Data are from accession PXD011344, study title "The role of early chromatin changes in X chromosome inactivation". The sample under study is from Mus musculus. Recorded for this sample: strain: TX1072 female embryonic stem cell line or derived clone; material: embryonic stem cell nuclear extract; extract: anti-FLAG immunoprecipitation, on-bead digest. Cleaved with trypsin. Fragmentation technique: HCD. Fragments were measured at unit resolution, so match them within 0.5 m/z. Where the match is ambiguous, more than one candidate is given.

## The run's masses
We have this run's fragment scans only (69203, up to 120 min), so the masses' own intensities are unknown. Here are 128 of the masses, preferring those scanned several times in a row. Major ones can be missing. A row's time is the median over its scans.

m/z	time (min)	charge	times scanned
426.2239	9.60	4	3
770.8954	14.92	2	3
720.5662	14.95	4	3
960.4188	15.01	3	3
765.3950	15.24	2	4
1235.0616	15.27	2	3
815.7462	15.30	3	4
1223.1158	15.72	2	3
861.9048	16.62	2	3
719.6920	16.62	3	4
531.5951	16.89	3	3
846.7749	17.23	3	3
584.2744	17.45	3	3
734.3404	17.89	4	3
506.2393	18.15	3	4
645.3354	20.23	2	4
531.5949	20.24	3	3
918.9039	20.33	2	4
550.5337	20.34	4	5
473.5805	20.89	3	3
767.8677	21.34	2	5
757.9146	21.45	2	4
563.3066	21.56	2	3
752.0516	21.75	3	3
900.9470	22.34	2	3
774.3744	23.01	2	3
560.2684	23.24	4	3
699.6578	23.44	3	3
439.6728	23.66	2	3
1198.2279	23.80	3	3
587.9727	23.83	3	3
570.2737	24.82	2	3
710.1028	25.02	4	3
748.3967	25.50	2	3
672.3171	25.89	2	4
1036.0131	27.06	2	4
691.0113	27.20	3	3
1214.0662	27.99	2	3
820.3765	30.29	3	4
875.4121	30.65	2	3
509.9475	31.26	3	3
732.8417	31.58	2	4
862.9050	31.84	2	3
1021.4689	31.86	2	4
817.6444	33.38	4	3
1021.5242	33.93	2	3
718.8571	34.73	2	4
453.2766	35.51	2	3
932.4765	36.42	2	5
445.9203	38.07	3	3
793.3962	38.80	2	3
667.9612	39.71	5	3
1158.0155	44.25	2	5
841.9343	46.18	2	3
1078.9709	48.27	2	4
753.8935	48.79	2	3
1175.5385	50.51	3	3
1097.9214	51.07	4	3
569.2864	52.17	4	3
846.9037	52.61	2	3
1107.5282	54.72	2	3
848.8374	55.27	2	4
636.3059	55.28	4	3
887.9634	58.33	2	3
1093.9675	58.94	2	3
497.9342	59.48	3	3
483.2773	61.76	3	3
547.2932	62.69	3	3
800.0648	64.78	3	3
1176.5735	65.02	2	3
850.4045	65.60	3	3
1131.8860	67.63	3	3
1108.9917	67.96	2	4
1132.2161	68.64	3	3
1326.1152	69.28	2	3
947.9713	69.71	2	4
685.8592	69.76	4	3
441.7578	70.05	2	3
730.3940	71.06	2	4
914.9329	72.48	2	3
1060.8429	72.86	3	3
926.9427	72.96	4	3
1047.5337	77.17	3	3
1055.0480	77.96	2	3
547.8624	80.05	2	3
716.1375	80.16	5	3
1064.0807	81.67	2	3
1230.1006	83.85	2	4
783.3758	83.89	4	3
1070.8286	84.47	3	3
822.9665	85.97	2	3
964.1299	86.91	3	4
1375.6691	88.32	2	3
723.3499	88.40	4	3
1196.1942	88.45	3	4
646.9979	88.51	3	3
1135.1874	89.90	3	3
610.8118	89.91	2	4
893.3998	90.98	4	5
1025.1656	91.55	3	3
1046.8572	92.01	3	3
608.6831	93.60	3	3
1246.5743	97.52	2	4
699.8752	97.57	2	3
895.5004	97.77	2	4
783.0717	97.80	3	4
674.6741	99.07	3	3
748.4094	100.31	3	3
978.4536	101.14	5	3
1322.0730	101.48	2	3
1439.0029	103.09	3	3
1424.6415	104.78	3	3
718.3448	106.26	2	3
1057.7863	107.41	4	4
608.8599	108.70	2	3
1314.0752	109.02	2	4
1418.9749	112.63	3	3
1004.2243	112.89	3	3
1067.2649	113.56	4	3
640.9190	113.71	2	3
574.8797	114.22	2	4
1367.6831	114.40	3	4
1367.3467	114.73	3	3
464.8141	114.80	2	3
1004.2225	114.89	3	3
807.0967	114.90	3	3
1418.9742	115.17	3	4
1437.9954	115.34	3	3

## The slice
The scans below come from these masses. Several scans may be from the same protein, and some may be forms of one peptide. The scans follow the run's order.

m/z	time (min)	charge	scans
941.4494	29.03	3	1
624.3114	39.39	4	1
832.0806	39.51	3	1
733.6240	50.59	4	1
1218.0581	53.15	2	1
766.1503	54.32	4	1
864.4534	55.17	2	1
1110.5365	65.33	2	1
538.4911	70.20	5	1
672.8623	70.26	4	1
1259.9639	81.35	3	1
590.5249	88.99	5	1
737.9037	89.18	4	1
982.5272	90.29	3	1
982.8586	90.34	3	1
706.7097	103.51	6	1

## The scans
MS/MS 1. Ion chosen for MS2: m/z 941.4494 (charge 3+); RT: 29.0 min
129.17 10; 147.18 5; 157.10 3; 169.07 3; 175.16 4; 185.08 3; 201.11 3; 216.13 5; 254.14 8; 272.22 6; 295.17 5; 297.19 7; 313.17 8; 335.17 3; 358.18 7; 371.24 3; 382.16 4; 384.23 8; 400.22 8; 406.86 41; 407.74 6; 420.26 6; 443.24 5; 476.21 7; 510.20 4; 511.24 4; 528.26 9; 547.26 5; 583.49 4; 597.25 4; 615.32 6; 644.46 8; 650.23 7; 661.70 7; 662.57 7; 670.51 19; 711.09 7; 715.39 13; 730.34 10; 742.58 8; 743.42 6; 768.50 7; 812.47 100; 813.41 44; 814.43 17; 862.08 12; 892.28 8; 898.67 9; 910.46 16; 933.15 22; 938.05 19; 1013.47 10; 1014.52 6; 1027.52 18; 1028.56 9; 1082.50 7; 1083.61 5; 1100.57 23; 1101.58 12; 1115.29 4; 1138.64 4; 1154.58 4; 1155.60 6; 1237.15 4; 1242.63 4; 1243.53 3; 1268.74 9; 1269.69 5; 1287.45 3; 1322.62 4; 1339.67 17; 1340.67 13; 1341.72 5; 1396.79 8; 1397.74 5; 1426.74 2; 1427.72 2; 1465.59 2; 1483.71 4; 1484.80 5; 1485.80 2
Ions assigned: 157.10: y(1)-H2O, 175.16: y(1), 254.14: y(2)-H2O, 272.22: y(2), 297.19: b(3)-H2O, 358.18: y(7)++, 406.86: y(8)++, 443.24: b(4), 476.21: y(4), 547.26: y(5), 670.51: y(13)++, 715.39: y(7), 742.58: b(15)++, 812.47: y(8), 862.08: y(17)++, 898.67: b(18)++, 933.15: b(19)-H2O++, 1013.47: b(10), 1014.52: b(10) iso1, 1027.52: y(10), 1028.56: y(10) iso1, 1082.50: b(11)-H2O, 1100.57: b(11), 1101.58: b(11) iso1, 1155.60: y(11), 1242.63: y(12), 1243.53: y(12) iso1, 1268.74: b(13), 1269.69: b(13) iso1, 1322.62: y(13)-NH3, 1339.67: y(13), 1340.67: y(13) iso1, 1396.79: b(14), 1397.74: b(14) iso1, 1426.74: y(14), 1427.72: y(14) iso1, 1483.71: b(15)
Call: AKDQPDGTSLSPAQSPSQSQPPAACTPR - near certain
Source protein: Myosin phosphatase Rho-interacting protein (Mprip, P97434)

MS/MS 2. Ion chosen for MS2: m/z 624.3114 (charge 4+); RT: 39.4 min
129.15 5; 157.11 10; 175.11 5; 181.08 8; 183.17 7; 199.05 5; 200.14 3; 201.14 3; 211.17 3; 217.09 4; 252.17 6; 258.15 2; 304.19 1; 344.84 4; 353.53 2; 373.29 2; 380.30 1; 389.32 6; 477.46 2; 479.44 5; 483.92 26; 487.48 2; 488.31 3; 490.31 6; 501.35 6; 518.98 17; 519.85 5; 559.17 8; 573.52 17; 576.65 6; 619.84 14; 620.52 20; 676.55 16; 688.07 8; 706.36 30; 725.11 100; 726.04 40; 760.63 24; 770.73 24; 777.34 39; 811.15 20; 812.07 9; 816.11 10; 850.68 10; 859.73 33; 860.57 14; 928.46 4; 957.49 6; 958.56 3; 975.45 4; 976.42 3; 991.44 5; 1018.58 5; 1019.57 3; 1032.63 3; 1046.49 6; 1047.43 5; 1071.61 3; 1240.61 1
Ions assigned: 129.15: a(1), 157.11: y(1)-H2O, 175.11: y(1), 389.32: b(7)++, 488.31: b(9)++, 490.31: b(4), 518.98: y(9)++, 559.17: b(5)-H2O, 573.52: y(16)+++, 676.55: y(12)++, 706.36: b(6), 725.11: y(13)++, 760.63: y(14)++, 777.34: b(7), 811.15: y(15)++, 850.68: y(16)-H2O++, 859.73: y(16)++, 957.49: b(9)-H2O, 958.56: b(9)-H2O iso1, 975.45: b(9), 976.42: b(9) iso1, 1046.49: b(10), 1047.43: b(10) iso1
Call: RDFASEAPTAPLSDACPLSPHRR - near certain
Source protein: Myosin phosphatase Rho-interacting protein (Mprip, P97434)

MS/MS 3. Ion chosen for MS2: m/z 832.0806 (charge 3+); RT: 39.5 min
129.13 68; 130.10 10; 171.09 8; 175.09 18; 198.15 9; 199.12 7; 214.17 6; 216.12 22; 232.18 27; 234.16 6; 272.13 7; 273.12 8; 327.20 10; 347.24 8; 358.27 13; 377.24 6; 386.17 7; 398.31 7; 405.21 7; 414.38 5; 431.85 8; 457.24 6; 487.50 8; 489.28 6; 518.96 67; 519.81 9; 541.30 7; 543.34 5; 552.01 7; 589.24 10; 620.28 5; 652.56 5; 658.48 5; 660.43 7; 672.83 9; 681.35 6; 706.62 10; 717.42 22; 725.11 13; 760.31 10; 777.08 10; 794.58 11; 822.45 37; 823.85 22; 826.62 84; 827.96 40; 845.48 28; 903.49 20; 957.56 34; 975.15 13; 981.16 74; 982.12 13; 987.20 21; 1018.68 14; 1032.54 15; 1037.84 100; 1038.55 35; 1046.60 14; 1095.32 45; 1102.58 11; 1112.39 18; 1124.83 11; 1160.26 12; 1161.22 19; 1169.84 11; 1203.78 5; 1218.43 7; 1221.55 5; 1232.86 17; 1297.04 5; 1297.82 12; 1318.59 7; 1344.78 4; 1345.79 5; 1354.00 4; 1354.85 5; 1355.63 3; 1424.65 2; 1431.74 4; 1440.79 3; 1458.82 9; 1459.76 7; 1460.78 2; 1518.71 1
Same neutral mass as scan 2, in a different charge state and at about the same time. Shared peaks include that scan's b(10), y(1), y(9)++ and y(13)++.
Ions assigned: 129.13: a(1), 175.09: y(1), 272.13: b(2), 431.85: y(7)++, 518.96: y(9)++, 541.30: y(15)+++, 652.56: y(5), 672.83: b(13)++, 725.11: y(13)++, 760.31: y(14)++ or b(7)-NH3, 845.48: y(7)-NH3, 1018.68: y(9)-H2O or a(10), 1038.55: y(20)++, 1046.60: b(10), 1112.39: y(21)++, 1169.84: y(22)++, 1221.55: y(11)-NH3, 1431.74: y(13)-NH3, 1440.79: b(14)-H2O, 1458.82: b(14), 1459.76: b(14) iso1
Call: RDFASEAPTAPLSDACPLSPHRR - near certain
Source protein: Myosin phosphatase Rho-interacting protein (Mprip, P97434)

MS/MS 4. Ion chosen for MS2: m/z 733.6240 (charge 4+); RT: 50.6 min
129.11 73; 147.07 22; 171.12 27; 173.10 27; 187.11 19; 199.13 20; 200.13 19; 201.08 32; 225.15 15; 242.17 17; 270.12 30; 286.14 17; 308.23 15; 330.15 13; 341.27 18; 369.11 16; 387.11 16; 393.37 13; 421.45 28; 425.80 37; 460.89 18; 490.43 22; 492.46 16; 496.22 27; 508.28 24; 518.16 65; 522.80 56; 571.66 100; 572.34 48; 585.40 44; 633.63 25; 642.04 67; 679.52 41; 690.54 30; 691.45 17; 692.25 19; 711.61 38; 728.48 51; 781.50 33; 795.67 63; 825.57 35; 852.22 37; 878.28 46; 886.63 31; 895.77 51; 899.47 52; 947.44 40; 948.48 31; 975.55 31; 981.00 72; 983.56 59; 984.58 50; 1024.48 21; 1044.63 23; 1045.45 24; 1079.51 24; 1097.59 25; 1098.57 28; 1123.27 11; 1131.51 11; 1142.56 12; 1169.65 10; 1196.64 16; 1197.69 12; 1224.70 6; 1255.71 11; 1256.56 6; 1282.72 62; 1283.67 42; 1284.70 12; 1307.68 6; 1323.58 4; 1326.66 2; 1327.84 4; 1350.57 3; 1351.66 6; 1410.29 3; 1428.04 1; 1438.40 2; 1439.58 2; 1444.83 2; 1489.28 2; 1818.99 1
Ions assigned: 425.80: y(8)-H3PO4++, 496.22: y(4), 518.16: y(15)-H3PO4+++ or y(14)+++, 571.66: y(10)++, 585.40: b(10)++, 642.04: b(11)++, 679.52: y(13)-H3PO4++, 690.54: b(12)++, 728.48: y(13)++, 781.50: y(7), 795.67: b(14)++, 825.57: y(15)++, 852.22: b(15)++, 886.63: b(16)-H2O++, 895.77: b(16)++, 947.44: y(9)-H3PO4, 983.56: b(18)-H2O++, 1024.48: b(9)-NH3, 1044.63: y(10)-H3PO4, 1045.45: y(9), 1131.51: y(11)-H3PO4, 1142.56: y(10), 1169.65: b(10) or b(22)-H3PO4++, 1282.72: b(11), 1283.67: b(11) iso1, 1326.66: b(24)-H2O++, 1351.66: a(12)
Call: AKQDLRAEEQLPPLLSPPS[+79.9663]PSTPHSR - very likely
Source protein: Myosin phosphatase Rho-interacting protein (Mprip, P97434)

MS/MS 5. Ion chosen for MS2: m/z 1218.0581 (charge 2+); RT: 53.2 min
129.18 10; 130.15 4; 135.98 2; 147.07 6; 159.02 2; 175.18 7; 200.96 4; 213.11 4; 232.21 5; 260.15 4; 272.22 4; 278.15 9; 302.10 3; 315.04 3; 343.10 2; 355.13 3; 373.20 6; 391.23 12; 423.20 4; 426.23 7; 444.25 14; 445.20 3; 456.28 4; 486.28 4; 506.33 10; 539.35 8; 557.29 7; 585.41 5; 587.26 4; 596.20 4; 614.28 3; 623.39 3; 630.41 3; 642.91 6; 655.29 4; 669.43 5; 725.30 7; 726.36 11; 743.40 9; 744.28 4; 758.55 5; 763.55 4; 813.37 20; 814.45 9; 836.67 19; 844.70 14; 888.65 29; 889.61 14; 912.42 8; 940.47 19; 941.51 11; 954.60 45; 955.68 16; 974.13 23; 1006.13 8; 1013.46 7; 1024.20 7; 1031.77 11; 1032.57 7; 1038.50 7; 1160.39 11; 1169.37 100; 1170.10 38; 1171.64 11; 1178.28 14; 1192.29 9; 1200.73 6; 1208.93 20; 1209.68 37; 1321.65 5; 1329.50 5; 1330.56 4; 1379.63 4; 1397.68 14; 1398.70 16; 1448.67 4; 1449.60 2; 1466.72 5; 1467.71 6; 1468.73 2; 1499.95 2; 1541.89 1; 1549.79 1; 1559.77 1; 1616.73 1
Ions assigned: 129.18: y(1)-H2O, 135.98: imm Y, 147.07: y(1), 260.15: y(2)-H2O, 278.15: y(2), 355.13: b(4)-H2O, 391.23: y(3), 426.23: b(5)-H2O, 444.25: b(5), 445.20: b(5) iso1, 506.33: y(4), 539.35: b(6)-H2O, 557.29: b(6), 596.20: b(7)-H2O, 614.28: b(7), 669.43: y(5), 725.30: b(8)-H2O, 726.36: y(6), 743.40: b(8), 744.28: b(8) iso1, 813.37: y(7), 814.45: y(7) iso1, 912.42: y(8), 940.47: b(10)-H3PO4, 941.51: b(10)-H3PO4 iso1, 974.13: b(20)-H3PO4++, 1013.46: y(9), 1038.50: b(10), 1169.37: parent-H3PO4++, 1171.64: y(11), 1208.93: parent-H2O++, 1321.65: b(13), 1379.63: y(13)-H2O, 1397.68: y(13), 1466.72: y(14)-H3PO4, 1467.71: y(14)-H3PO4 iso1
Call: AATEALGEKS[+79.9663]PEGTTVSGYDIMK - near certain
Source protein: Myosin phosphatase Rho-interacting protein (Mprip, P97434)

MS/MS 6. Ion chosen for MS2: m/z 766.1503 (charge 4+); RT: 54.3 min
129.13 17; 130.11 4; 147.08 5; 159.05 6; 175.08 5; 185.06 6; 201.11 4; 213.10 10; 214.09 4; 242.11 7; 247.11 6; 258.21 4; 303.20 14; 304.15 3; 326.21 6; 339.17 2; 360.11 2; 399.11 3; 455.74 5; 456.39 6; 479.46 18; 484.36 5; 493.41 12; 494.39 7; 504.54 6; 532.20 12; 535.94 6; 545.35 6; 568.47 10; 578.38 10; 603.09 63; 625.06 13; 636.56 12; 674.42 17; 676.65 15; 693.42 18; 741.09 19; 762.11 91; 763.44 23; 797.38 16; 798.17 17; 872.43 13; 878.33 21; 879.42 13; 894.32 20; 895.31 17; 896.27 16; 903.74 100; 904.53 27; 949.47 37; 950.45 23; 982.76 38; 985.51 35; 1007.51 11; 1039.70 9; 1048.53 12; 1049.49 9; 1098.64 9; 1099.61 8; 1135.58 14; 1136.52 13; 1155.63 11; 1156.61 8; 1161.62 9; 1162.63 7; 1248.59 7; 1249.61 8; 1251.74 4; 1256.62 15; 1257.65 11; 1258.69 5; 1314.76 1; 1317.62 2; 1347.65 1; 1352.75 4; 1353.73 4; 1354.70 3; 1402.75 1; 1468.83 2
Ions assigned: 175.08: y(1), 247.11: b(2), 303.20: y(2), 360.11: b(3), 455.74: y(7)++, 493.41: b(9)++, 532.20: y(13)+++, 545.35: y(4), 578.38: b(11)++, 603.09: y(15)+++, 636.56: y(16)+++, 674.42: y(5), 693.42: y(18)+++, 741.09: y(12)++, 762.11: parent-H2O++++, 797.38: b(7)-H2O or y(13)++, 872.43: b(8), 903.74: y(15)++, 982.76: y(17)++, 985.51: b(9), 1098.64: b(10), 1155.63: b(11), 1156.61: b(11) iso1, 1251.74: y(10), 1256.62: b(12), 1257.65: b(12) iso1, 1352.75: y(11), 1468.83: b(14)
Call: MDIDRSPGLLGTPDLKTQNVHVEIEQR - near certain
Source protein: Myosin phosphatase Rho-interacting protein (Mprip, P97434)

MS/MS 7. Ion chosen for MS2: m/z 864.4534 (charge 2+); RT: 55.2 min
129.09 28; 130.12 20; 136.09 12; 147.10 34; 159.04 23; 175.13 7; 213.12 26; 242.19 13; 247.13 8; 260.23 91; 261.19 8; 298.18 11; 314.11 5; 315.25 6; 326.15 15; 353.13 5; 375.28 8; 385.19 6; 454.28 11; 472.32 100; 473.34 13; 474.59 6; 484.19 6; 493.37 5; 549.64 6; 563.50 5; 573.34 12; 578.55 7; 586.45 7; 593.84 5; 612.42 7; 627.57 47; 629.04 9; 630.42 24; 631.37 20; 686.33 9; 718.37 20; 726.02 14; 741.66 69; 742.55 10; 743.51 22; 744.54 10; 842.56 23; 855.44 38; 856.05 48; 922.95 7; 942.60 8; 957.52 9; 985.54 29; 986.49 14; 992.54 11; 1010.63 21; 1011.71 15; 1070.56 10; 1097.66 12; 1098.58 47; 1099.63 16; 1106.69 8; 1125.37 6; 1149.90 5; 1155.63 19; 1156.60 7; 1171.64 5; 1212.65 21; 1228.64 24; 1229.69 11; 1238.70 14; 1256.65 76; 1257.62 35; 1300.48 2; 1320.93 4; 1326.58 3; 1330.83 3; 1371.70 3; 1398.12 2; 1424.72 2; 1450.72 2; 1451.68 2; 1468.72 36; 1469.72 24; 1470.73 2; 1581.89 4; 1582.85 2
Against scan 6, the neutral mass is about 1333.68 Da lighter. The peaks in common include that scan's b(2), b(9), b(9)++, b(10), b(11), b(12) and b(14).
Ions assigned: 129.09: y(1)-H2O, 147.10: y(1), 242.19: y(2)-H2O, 247.13: b(2), 260.23: y(2), 375.28: y(3), 454.28: y(4)-H2O, 472.32: y(4), 473.34: y(4) iso1, 493.37: b(9)++, 573.34: y(5), 612.42: y(6)-H2O, 627.57: y(12)++, 629.04: b(12)++, 630.42: y(6), 631.37: b(5), 718.37: b(6), 741.66: y(14)++, 743.51: y(7), 744.54: y(7) iso1, 855.44: parent-H2O++, 957.52: a(9), 985.54: b(9), 986.49: b(9) iso1, 992.54: y(10)-H2O, 1010.63: y(10), 1011.71: y(10) iso1, 1070.56: a(10), 1097.66: y(11), 1098.58: b(10), 1099.63: b(10) iso1, 1155.63: b(11), 1156.60: b(11) iso1, 1228.64: a(12), 1238.70: b(12)-H2O, 1256.65: b(12), 1257.62: b(12) iso1, 1450.72: b(14)-H2O, 1468.72: b(14), 1469.72: b(14) iso1, 1581.89: b(15), 1582.85: b(15) iso1
Call: MDIDRSPGLLGTPDLK - near certain
Source protein: Myosin phosphatase Rho-interacting protein (Mprip, P97434)

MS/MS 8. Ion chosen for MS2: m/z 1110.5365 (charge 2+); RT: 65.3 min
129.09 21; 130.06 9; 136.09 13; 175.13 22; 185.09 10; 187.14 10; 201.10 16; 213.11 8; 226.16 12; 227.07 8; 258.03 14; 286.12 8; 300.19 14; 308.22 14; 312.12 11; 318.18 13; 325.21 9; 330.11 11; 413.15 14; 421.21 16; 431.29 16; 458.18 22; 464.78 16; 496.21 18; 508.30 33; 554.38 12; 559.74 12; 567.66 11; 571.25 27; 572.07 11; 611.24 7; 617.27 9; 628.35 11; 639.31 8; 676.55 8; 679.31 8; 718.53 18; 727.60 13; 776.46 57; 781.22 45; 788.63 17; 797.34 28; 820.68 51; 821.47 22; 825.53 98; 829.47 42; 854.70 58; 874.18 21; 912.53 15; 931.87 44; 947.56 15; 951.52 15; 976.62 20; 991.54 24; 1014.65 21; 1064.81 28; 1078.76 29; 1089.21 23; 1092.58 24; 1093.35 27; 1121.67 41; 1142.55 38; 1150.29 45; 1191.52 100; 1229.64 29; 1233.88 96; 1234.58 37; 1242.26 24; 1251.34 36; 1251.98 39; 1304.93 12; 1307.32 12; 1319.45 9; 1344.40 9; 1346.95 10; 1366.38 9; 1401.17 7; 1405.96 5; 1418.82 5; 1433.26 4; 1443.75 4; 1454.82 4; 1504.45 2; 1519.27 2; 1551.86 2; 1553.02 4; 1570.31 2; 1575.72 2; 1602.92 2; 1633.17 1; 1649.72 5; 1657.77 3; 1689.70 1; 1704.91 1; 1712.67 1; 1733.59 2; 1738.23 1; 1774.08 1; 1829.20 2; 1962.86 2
Against scan 4, the neutral mass is about 711.41 Da lighter. Recurring here: that scan's y(4), y(7), y(10) and y(15)++. Shifted by that mass: scan 4's b(11) to 571.25 (b(5) here).
Ions assigned: 175.13: y(1), 201.10: b(2), 312.12: b(3)-H2O, 330.11: b(3), 458.18: b(4), 496.21: y(4), 554.38: b(5)-NH3, 571.25: b(5), 572.07: b(5) iso1, 679.31: y(13)-H3PO4++, 776.46: y(15)-H3PO4++, 781.22: y(7), 825.53: y(15)++, 947.56: y(9)-H3PO4, 991.54: b(9), 1078.76: b(10), 1142.55: y(10), 1229.64: y(11), 1454.82: y(14)-H3PO4, 1551.86: y(15)-H3PO4, 1553.02: y(14), 1649.72: y(15)
Call: AEEQLPPLLSPPS[+79.9663]PSTPHSR - very likely
Source protein: Myosin phosphatase Rho-interacting protein (Mprip, P97434)

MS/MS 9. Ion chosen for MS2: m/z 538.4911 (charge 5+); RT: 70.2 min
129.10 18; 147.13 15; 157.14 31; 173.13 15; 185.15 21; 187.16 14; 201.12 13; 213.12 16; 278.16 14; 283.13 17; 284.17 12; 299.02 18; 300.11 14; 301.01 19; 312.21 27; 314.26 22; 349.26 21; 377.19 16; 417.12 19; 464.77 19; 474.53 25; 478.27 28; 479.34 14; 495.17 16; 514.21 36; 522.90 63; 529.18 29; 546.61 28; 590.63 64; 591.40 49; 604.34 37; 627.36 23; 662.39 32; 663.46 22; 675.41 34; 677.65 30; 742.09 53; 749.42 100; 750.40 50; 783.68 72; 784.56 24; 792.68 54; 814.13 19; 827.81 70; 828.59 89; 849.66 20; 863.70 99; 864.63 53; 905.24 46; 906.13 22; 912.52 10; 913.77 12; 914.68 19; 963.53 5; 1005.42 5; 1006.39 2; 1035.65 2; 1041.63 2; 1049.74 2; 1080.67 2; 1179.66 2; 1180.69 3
Ions assigned: 129.10: y(1)-H2O, 147.13: y(1), 278.16: y(2), 349.26: y(3), 478.27: y(4), 495.17: b(12)+++, 662.39: y(6), 677.65: b(11)++, 742.09: b(12)++, 749.42: y(7), 750.40: y(7) iso1, 783.68: b(13)-H2O++, 792.68: b(13)++, 827.81: b(14)++, 863.70: b(15)++, 905.24: b(16)-H2O++, 963.53: y(9), 1049.74: b(19)++
Call: LREEKDRLLAEETAATISAIEAMK - near certain
Source protein: Myosin phosphatase Rho-interacting protein (Mprip, P97434)

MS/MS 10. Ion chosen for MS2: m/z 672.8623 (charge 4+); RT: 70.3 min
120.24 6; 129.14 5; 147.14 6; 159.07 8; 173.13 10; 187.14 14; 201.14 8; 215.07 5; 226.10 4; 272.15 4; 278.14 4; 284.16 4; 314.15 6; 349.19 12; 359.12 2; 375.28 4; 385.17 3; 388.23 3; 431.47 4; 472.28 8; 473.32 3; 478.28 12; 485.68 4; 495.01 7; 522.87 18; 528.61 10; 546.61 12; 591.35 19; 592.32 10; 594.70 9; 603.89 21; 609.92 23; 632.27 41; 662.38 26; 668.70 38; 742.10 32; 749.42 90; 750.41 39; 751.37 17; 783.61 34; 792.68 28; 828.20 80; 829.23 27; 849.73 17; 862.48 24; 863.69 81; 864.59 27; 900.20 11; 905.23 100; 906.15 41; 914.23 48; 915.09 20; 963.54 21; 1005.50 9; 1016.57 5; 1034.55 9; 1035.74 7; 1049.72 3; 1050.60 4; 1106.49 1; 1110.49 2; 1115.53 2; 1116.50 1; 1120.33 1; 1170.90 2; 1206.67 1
The same neutral mass as scan 9, in a different charge state and at about the same time. The peaks in common include scan 9's b(19)++, y(1), y(2), y(3), y(4), y(6), y(7) and y(9).
Ions assigned: 129.14: y(1)-H2O, 147.14: y(1), 278.14: y(2), 349.19: y(3), 375.28: y(7)++, 478.28: y(4), 528.61: b(13)+++, 591.35: y(5), 592.32: y(5) iso1, 603.89: y(12)++, 609.92: b(16)+++, 662.38: y(6), 742.10: b(12)++, 749.42: y(7), 750.41: y(7) iso1, 783.61: b(13)-H2O++, 792.68: b(13)++, 828.20: b(14)++, 862.48: y(8), 863.69: b(15)++, 905.23: b(16)-H2O++, 914.23: b(16)++, 963.54: y(9), 1016.57: y(10)-H2O, 1034.55: y(10), 1035.74: y(10) iso1, 1049.72: b(19)++, 1206.67: y(12)
Call: LREEKDRLLAEETAATISAIEAMK - near certain
Source protein: Myosin phosphatase Rho-interacting protein (Mprip, P97434)

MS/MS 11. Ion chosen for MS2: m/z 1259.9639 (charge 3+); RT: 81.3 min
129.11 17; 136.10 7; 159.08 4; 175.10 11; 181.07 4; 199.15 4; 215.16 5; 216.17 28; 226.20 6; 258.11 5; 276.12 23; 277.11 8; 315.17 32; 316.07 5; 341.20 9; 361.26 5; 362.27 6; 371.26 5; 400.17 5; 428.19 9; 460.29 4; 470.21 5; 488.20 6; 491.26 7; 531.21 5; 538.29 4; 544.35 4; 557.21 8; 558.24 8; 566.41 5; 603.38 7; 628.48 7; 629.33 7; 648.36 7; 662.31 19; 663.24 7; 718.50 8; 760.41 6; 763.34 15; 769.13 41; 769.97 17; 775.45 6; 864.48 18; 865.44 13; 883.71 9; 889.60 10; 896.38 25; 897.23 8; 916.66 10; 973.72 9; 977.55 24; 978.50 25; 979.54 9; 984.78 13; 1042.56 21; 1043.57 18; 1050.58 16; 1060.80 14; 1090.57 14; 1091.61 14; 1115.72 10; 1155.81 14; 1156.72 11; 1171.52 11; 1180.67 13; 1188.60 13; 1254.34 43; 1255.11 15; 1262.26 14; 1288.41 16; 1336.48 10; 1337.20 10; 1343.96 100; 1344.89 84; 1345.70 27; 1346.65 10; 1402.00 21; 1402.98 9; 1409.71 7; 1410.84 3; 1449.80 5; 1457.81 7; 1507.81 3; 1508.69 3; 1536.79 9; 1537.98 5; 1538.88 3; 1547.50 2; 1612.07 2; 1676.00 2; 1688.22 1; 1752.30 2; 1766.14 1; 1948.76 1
Ions assigned: 175.10: y(1), 199.15: b(2)-NH3, 216.17: b(2), 258.11: y(2)-H2O, 276.12: y(2), 315.17: b(3), 400.17: a(4), 428.19: b(4), 460.29: y(4)-H2O, 557.21: b(5), 662.31: y(6), 663.24: y(6) iso1, 763.34: y(7), 775.45: y(14)++, 864.48: y(8), 977.55: y(9), 984.78: b(17)++, 1090.57: y(10), 1343.96: b(23)++, 1507.81: b(26)++
Call: SQVIEKFEALDIEKAEHMETNMLILTTPSSDTR isolated at M+1 - toss-up / SQVIEKFEALDIEKAEHMETN[+0.9840]MLILTTPSSDTR - long shot
Source protein: Myosin phosphatase Rho-interacting protein (Mprip, P97434), if the peptide is right

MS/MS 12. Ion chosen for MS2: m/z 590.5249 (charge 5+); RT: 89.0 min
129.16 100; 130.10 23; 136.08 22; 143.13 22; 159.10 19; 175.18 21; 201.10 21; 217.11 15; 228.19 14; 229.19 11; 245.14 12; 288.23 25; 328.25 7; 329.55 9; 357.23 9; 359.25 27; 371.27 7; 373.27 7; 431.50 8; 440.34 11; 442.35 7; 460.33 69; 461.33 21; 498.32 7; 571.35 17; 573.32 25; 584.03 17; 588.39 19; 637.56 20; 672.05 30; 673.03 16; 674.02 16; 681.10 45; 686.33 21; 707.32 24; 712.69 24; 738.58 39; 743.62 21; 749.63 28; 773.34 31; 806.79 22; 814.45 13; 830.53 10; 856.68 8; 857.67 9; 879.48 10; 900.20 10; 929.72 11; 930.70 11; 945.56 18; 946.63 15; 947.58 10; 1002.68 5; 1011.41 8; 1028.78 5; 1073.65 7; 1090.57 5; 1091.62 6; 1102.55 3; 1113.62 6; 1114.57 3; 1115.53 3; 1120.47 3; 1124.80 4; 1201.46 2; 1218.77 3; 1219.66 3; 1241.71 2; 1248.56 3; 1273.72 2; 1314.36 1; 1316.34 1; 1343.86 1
Ions assigned: 136.08: imm Y, 175.18: y(1), 228.19: b(2), 288.23: y(2), 357.23: b(3), 359.25: y(3), 442.35: y(4)-H2O, 460.33: y(4), 461.33: y(4) iso1, 571.35: y(5)-NH3, 573.32: b(5), 588.39: y(5), 637.56: y(11)++, 672.05: y(12)-H2O++, 674.02: b(11)++, 681.10: y(12)++, 686.33: b(6), 707.32: b(18)+++, 712.69: y(18)+++, 738.58: b(12)++, 814.45: b(7), 830.53: y(7), 929.72: b(16)-H2O++, 945.56: y(8), 1002.68: b(17)++, 1073.65: y(9), 1090.57: b(9), 1115.53: b(19)-H2O++, 1124.80: b(19)++, 1218.77: b(10), 1219.66: b(10) iso1, 1273.72: y(11)
Call: VKESEIQYLKQEISSLKDELQTALR - near certain
Source protein: Myosin phosphatase Rho-interacting protein (Mprip, P97434)

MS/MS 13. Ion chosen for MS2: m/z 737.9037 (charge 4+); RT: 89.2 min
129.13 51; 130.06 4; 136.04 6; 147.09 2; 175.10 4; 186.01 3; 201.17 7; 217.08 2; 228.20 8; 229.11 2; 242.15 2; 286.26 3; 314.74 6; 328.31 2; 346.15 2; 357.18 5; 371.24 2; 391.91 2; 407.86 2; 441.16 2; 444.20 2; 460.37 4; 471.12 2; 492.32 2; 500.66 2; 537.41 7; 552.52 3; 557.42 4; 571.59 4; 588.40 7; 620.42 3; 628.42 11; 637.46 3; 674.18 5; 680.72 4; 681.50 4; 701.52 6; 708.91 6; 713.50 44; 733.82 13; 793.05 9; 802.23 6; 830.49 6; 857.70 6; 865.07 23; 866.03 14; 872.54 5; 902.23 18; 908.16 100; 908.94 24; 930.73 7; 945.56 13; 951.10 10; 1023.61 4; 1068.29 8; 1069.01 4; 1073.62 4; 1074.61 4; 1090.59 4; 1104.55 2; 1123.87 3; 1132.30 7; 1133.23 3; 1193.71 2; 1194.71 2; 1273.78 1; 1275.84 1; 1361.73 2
Same neutral mass as scan 12, in a different charge state and at about the same time. Recurring here: that scan's b(9), y(1), y(4), y(5), y(7), y(8), y(11) and y(11)++.
Ions assigned: 136.04: imm Y, 175.10: y(1), 228.20: b(2), 357.18: b(3), 444.20: b(4), 460.37: y(4), 588.40: y(5), 628.42: y(11)-H2O++, 637.46: y(11)++, 701.52: y(6), 733.82: parent-H2O++++, 793.05: y(20)+++ or y(14)-H2O++, 802.23: y(14)++, 830.49: y(7), 865.07: y(22)+++, 902.23: y(23)-H2O+++ or y(23)-NH3+++, 908.16: y(23)+++, 945.56: y(8), 1068.29: y(18)++, 1090.59: b(9), 1132.30: y(19)++, 1273.78: y(11)
Call: VKESEIQYLKQEISSLKDELQTALR - near certain
Source protein: Myosin phosphatase Rho-interacting protein (Mprip, P97434)

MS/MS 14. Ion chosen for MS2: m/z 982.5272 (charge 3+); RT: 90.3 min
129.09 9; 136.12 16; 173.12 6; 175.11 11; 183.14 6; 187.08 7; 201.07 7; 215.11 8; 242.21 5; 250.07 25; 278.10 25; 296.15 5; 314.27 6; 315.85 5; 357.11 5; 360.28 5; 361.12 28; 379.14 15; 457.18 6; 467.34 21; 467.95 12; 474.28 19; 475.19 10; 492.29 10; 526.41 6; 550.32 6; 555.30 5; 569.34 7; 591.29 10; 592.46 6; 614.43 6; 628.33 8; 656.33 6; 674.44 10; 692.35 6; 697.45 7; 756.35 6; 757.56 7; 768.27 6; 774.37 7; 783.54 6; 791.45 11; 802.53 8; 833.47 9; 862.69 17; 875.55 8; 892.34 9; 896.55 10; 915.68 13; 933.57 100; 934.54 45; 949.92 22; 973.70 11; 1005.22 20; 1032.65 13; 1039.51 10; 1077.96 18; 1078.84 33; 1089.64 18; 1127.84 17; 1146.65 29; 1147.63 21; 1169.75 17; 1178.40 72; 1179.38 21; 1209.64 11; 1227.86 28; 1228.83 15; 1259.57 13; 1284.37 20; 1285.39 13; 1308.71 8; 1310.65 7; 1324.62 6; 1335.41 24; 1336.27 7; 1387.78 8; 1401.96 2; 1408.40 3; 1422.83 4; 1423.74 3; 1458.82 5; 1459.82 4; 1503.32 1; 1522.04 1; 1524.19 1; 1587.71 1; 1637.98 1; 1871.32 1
Ions assigned: 136.12: imm Y, 175.11: y(1), 250.07: a(2), 278.10: b(2), 296.15: b(5)++, 361.12: b(3)-H2O, 379.14: b(3), 467.34: y(8)++, 474.28: b(4)-H2O, 492.29: b(4), 555.30: b(10)++, 591.29: b(5), 674.44: b(6)-H2O, 692.35: b(6), 774.37: b(7)-NH3, 791.45: b(7), 862.69: y(16)++, 933.57: y(8), 934.54: y(8) iso1, 1032.65: y(9), 1077.96: y(20)++, 1089.64: y(10), 1127.84: y(21)++, 1146.65: y(11), 1147.63: y(11) iso1, 1178.40: y(22)++, 1227.86: y(23)++, 1284.37: y(24)++, 1387.78: y(13), 1458.82: y(14), 1459.82: y(14) iso1
Call: NYTLVTVFGNLHQAQLGGVPGTYQLVR - near certain
Source protein: Nuclear pore complex protein Nup93 (Nup93, Q8BJ71)

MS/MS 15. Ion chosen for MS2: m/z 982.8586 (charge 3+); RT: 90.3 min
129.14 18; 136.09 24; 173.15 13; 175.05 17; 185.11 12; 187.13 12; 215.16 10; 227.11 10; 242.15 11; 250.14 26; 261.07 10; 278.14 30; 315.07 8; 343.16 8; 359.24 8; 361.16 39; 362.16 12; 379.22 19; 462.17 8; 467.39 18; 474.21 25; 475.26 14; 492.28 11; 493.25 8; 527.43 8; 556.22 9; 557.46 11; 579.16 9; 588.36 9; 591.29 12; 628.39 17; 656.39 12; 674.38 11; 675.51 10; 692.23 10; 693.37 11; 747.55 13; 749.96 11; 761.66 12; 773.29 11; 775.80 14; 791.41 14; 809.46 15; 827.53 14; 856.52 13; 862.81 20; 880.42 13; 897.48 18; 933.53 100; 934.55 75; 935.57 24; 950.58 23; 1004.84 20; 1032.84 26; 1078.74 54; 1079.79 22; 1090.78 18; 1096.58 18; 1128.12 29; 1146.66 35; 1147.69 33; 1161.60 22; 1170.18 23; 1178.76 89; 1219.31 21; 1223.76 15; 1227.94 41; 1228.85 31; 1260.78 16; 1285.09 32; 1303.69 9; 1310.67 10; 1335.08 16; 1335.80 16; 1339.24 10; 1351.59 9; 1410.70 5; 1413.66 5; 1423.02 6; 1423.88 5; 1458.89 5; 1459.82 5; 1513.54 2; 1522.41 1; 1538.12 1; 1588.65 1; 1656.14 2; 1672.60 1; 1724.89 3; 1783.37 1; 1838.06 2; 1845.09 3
Ions assigned: 136.09: imm Y, 175.05: y(1), 250.14: a(2), 261.07: b(2)-NH3, 278.14: b(2), 361.16: b(3)-H2O, 362.16: b(3)-H2O iso1, 379.22: b(3), 474.21: b(4)-H2O, 492.28: b(4), 591.29: b(5), 674.38: b(6)-H2O, 692.23: b(6), 791.41: b(7), 862.81: y(16)++, 1078.74: y(20)++, 1090.78: y(10), 1128.12: y(21)++, 1178.76: y(22)++, 1219.31: y(23)-H2O++, 1227.94: y(23)++, 1260.78: y(12), 1285.09: y(24)++, 1335.08: y(25)++, 1724.89: y(16), 1838.06: y(17)
Call: NYTLVTVFGNLHQAQLGGVPGTYQ[+0.9840]LVR - long shot / NYTLVTVFGNLHQAQ[+0.9840]LGGVPGTYQLVR - long shot / NYTLVTVFGNLHQ[+0.9840]AQLGGVPGTYQLVR - long shot
Source protein: Nuclear pore complex protein Nup93 (Nup93, Q8BJ71), if the peptide is right

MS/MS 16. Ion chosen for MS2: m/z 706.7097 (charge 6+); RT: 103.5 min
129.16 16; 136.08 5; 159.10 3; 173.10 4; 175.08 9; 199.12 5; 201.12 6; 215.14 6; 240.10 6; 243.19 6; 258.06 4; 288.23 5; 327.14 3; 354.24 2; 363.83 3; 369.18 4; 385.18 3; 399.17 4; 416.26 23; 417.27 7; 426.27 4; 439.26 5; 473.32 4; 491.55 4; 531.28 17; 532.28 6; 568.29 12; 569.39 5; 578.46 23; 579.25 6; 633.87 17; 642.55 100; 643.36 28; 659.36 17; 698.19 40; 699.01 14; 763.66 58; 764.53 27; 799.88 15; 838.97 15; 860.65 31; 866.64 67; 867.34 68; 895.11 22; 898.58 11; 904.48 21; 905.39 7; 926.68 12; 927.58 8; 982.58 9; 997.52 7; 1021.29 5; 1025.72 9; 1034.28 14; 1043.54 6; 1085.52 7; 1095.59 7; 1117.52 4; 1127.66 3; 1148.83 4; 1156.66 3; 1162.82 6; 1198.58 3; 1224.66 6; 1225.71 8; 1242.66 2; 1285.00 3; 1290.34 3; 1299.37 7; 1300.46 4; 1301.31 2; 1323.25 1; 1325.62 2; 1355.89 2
Ions assigned: 173.10: a(2), 175.08: y(1), 201.12: b(2), 288.23: y(2), 416.26: y(3), 417.27: y(3) iso1, 439.26: b(4), 531.28: y(4), 532.28: y(4) iso1, 568.29: b(5), 569.39: b(5) iso1, 578.46: y(9)++, 642.55: y(10)++, 659.36: y(5), 763.66: y(12)++, 866.64: b(23)+++, 904.48: b(24)+++, 926.68: b(16)++, 982.58: b(9), 1034.28: b(18)++, 1095.59: b(10), 1162.82: b(20)++, 1224.66: b(11), 1299.37: b(23)++, 1355.89: b(24)++
Call: LSTHELTSLLEKELEQSQKEASDLLEQNRLLQDQLR - near certain
Source protein: Myosin phosphatase Rho-interacting protein (Mprip, P97434)

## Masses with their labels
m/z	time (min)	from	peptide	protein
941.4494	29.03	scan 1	AKDQPDGTSLSPAQSPSQSQPPAACTPR	Mprip
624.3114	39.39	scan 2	RDFASEAPTAPLSDACPLSPHRR	Mprip
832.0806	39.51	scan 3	RDFASEAPTAPLSDACPLSPHRR	Mprip
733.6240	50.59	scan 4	AKQDLRAEEQLPPLLSPPS[+79.9663]PSTPHSR	Mprip
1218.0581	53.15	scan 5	AATEALGEKS[+79.9663]PEGTTVSGYDIMK	Mprip
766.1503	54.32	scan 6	MDIDRSPGLLGTPDLKTQNVHVEIEQR	Mprip
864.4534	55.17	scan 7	MDIDRSPGLLGTPDLK	Mprip
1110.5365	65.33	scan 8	AEEQLPPLLSPPS[+79.9663]PSTPHSR	Mprip
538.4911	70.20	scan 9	LREEKDRLLAEETAATISAIEAMK	Mprip
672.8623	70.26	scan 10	LREEKDRLLAEETAATISAIEAMK	Mprip
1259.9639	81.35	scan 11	SQVIEKFEALDIEKAEHMETNMLILTTPSSDTR isolated at M+1 (only a guess)	Mprip, if the peptide is right
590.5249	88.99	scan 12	VKESEIQYLKQEISSLKDELQTALR	Mprip
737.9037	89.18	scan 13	VKESEIQYLKQEISSLKDELQTALR	Mprip
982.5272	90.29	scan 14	NYTLVTVFGNLHQAQLGGVPGTYQLVR	Nup93
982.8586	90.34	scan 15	NYTLVTVFGNLHQAQLGGVPGTYQ[+0.9840]LVR (only a guess)	Nup93, if the peptide is right
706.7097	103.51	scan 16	LSTHELTSLLEKELEQSQKEASDLLEQNRLLQDQLR	Mprip

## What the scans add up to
- Scans 1, 2, 3, 4, 5, 6, 7, 8, 9, 10, 12, 13 and 16: 10 peptides of Myosin phosphatase Rho-interacting protein (Mprip, P97434). These scans cover residues 211-238, 274-299, 346-368, 612-638, 669-704, 752-775, 907-931 and 967-989 of its 1024 residues. Scan 11 may belong here too.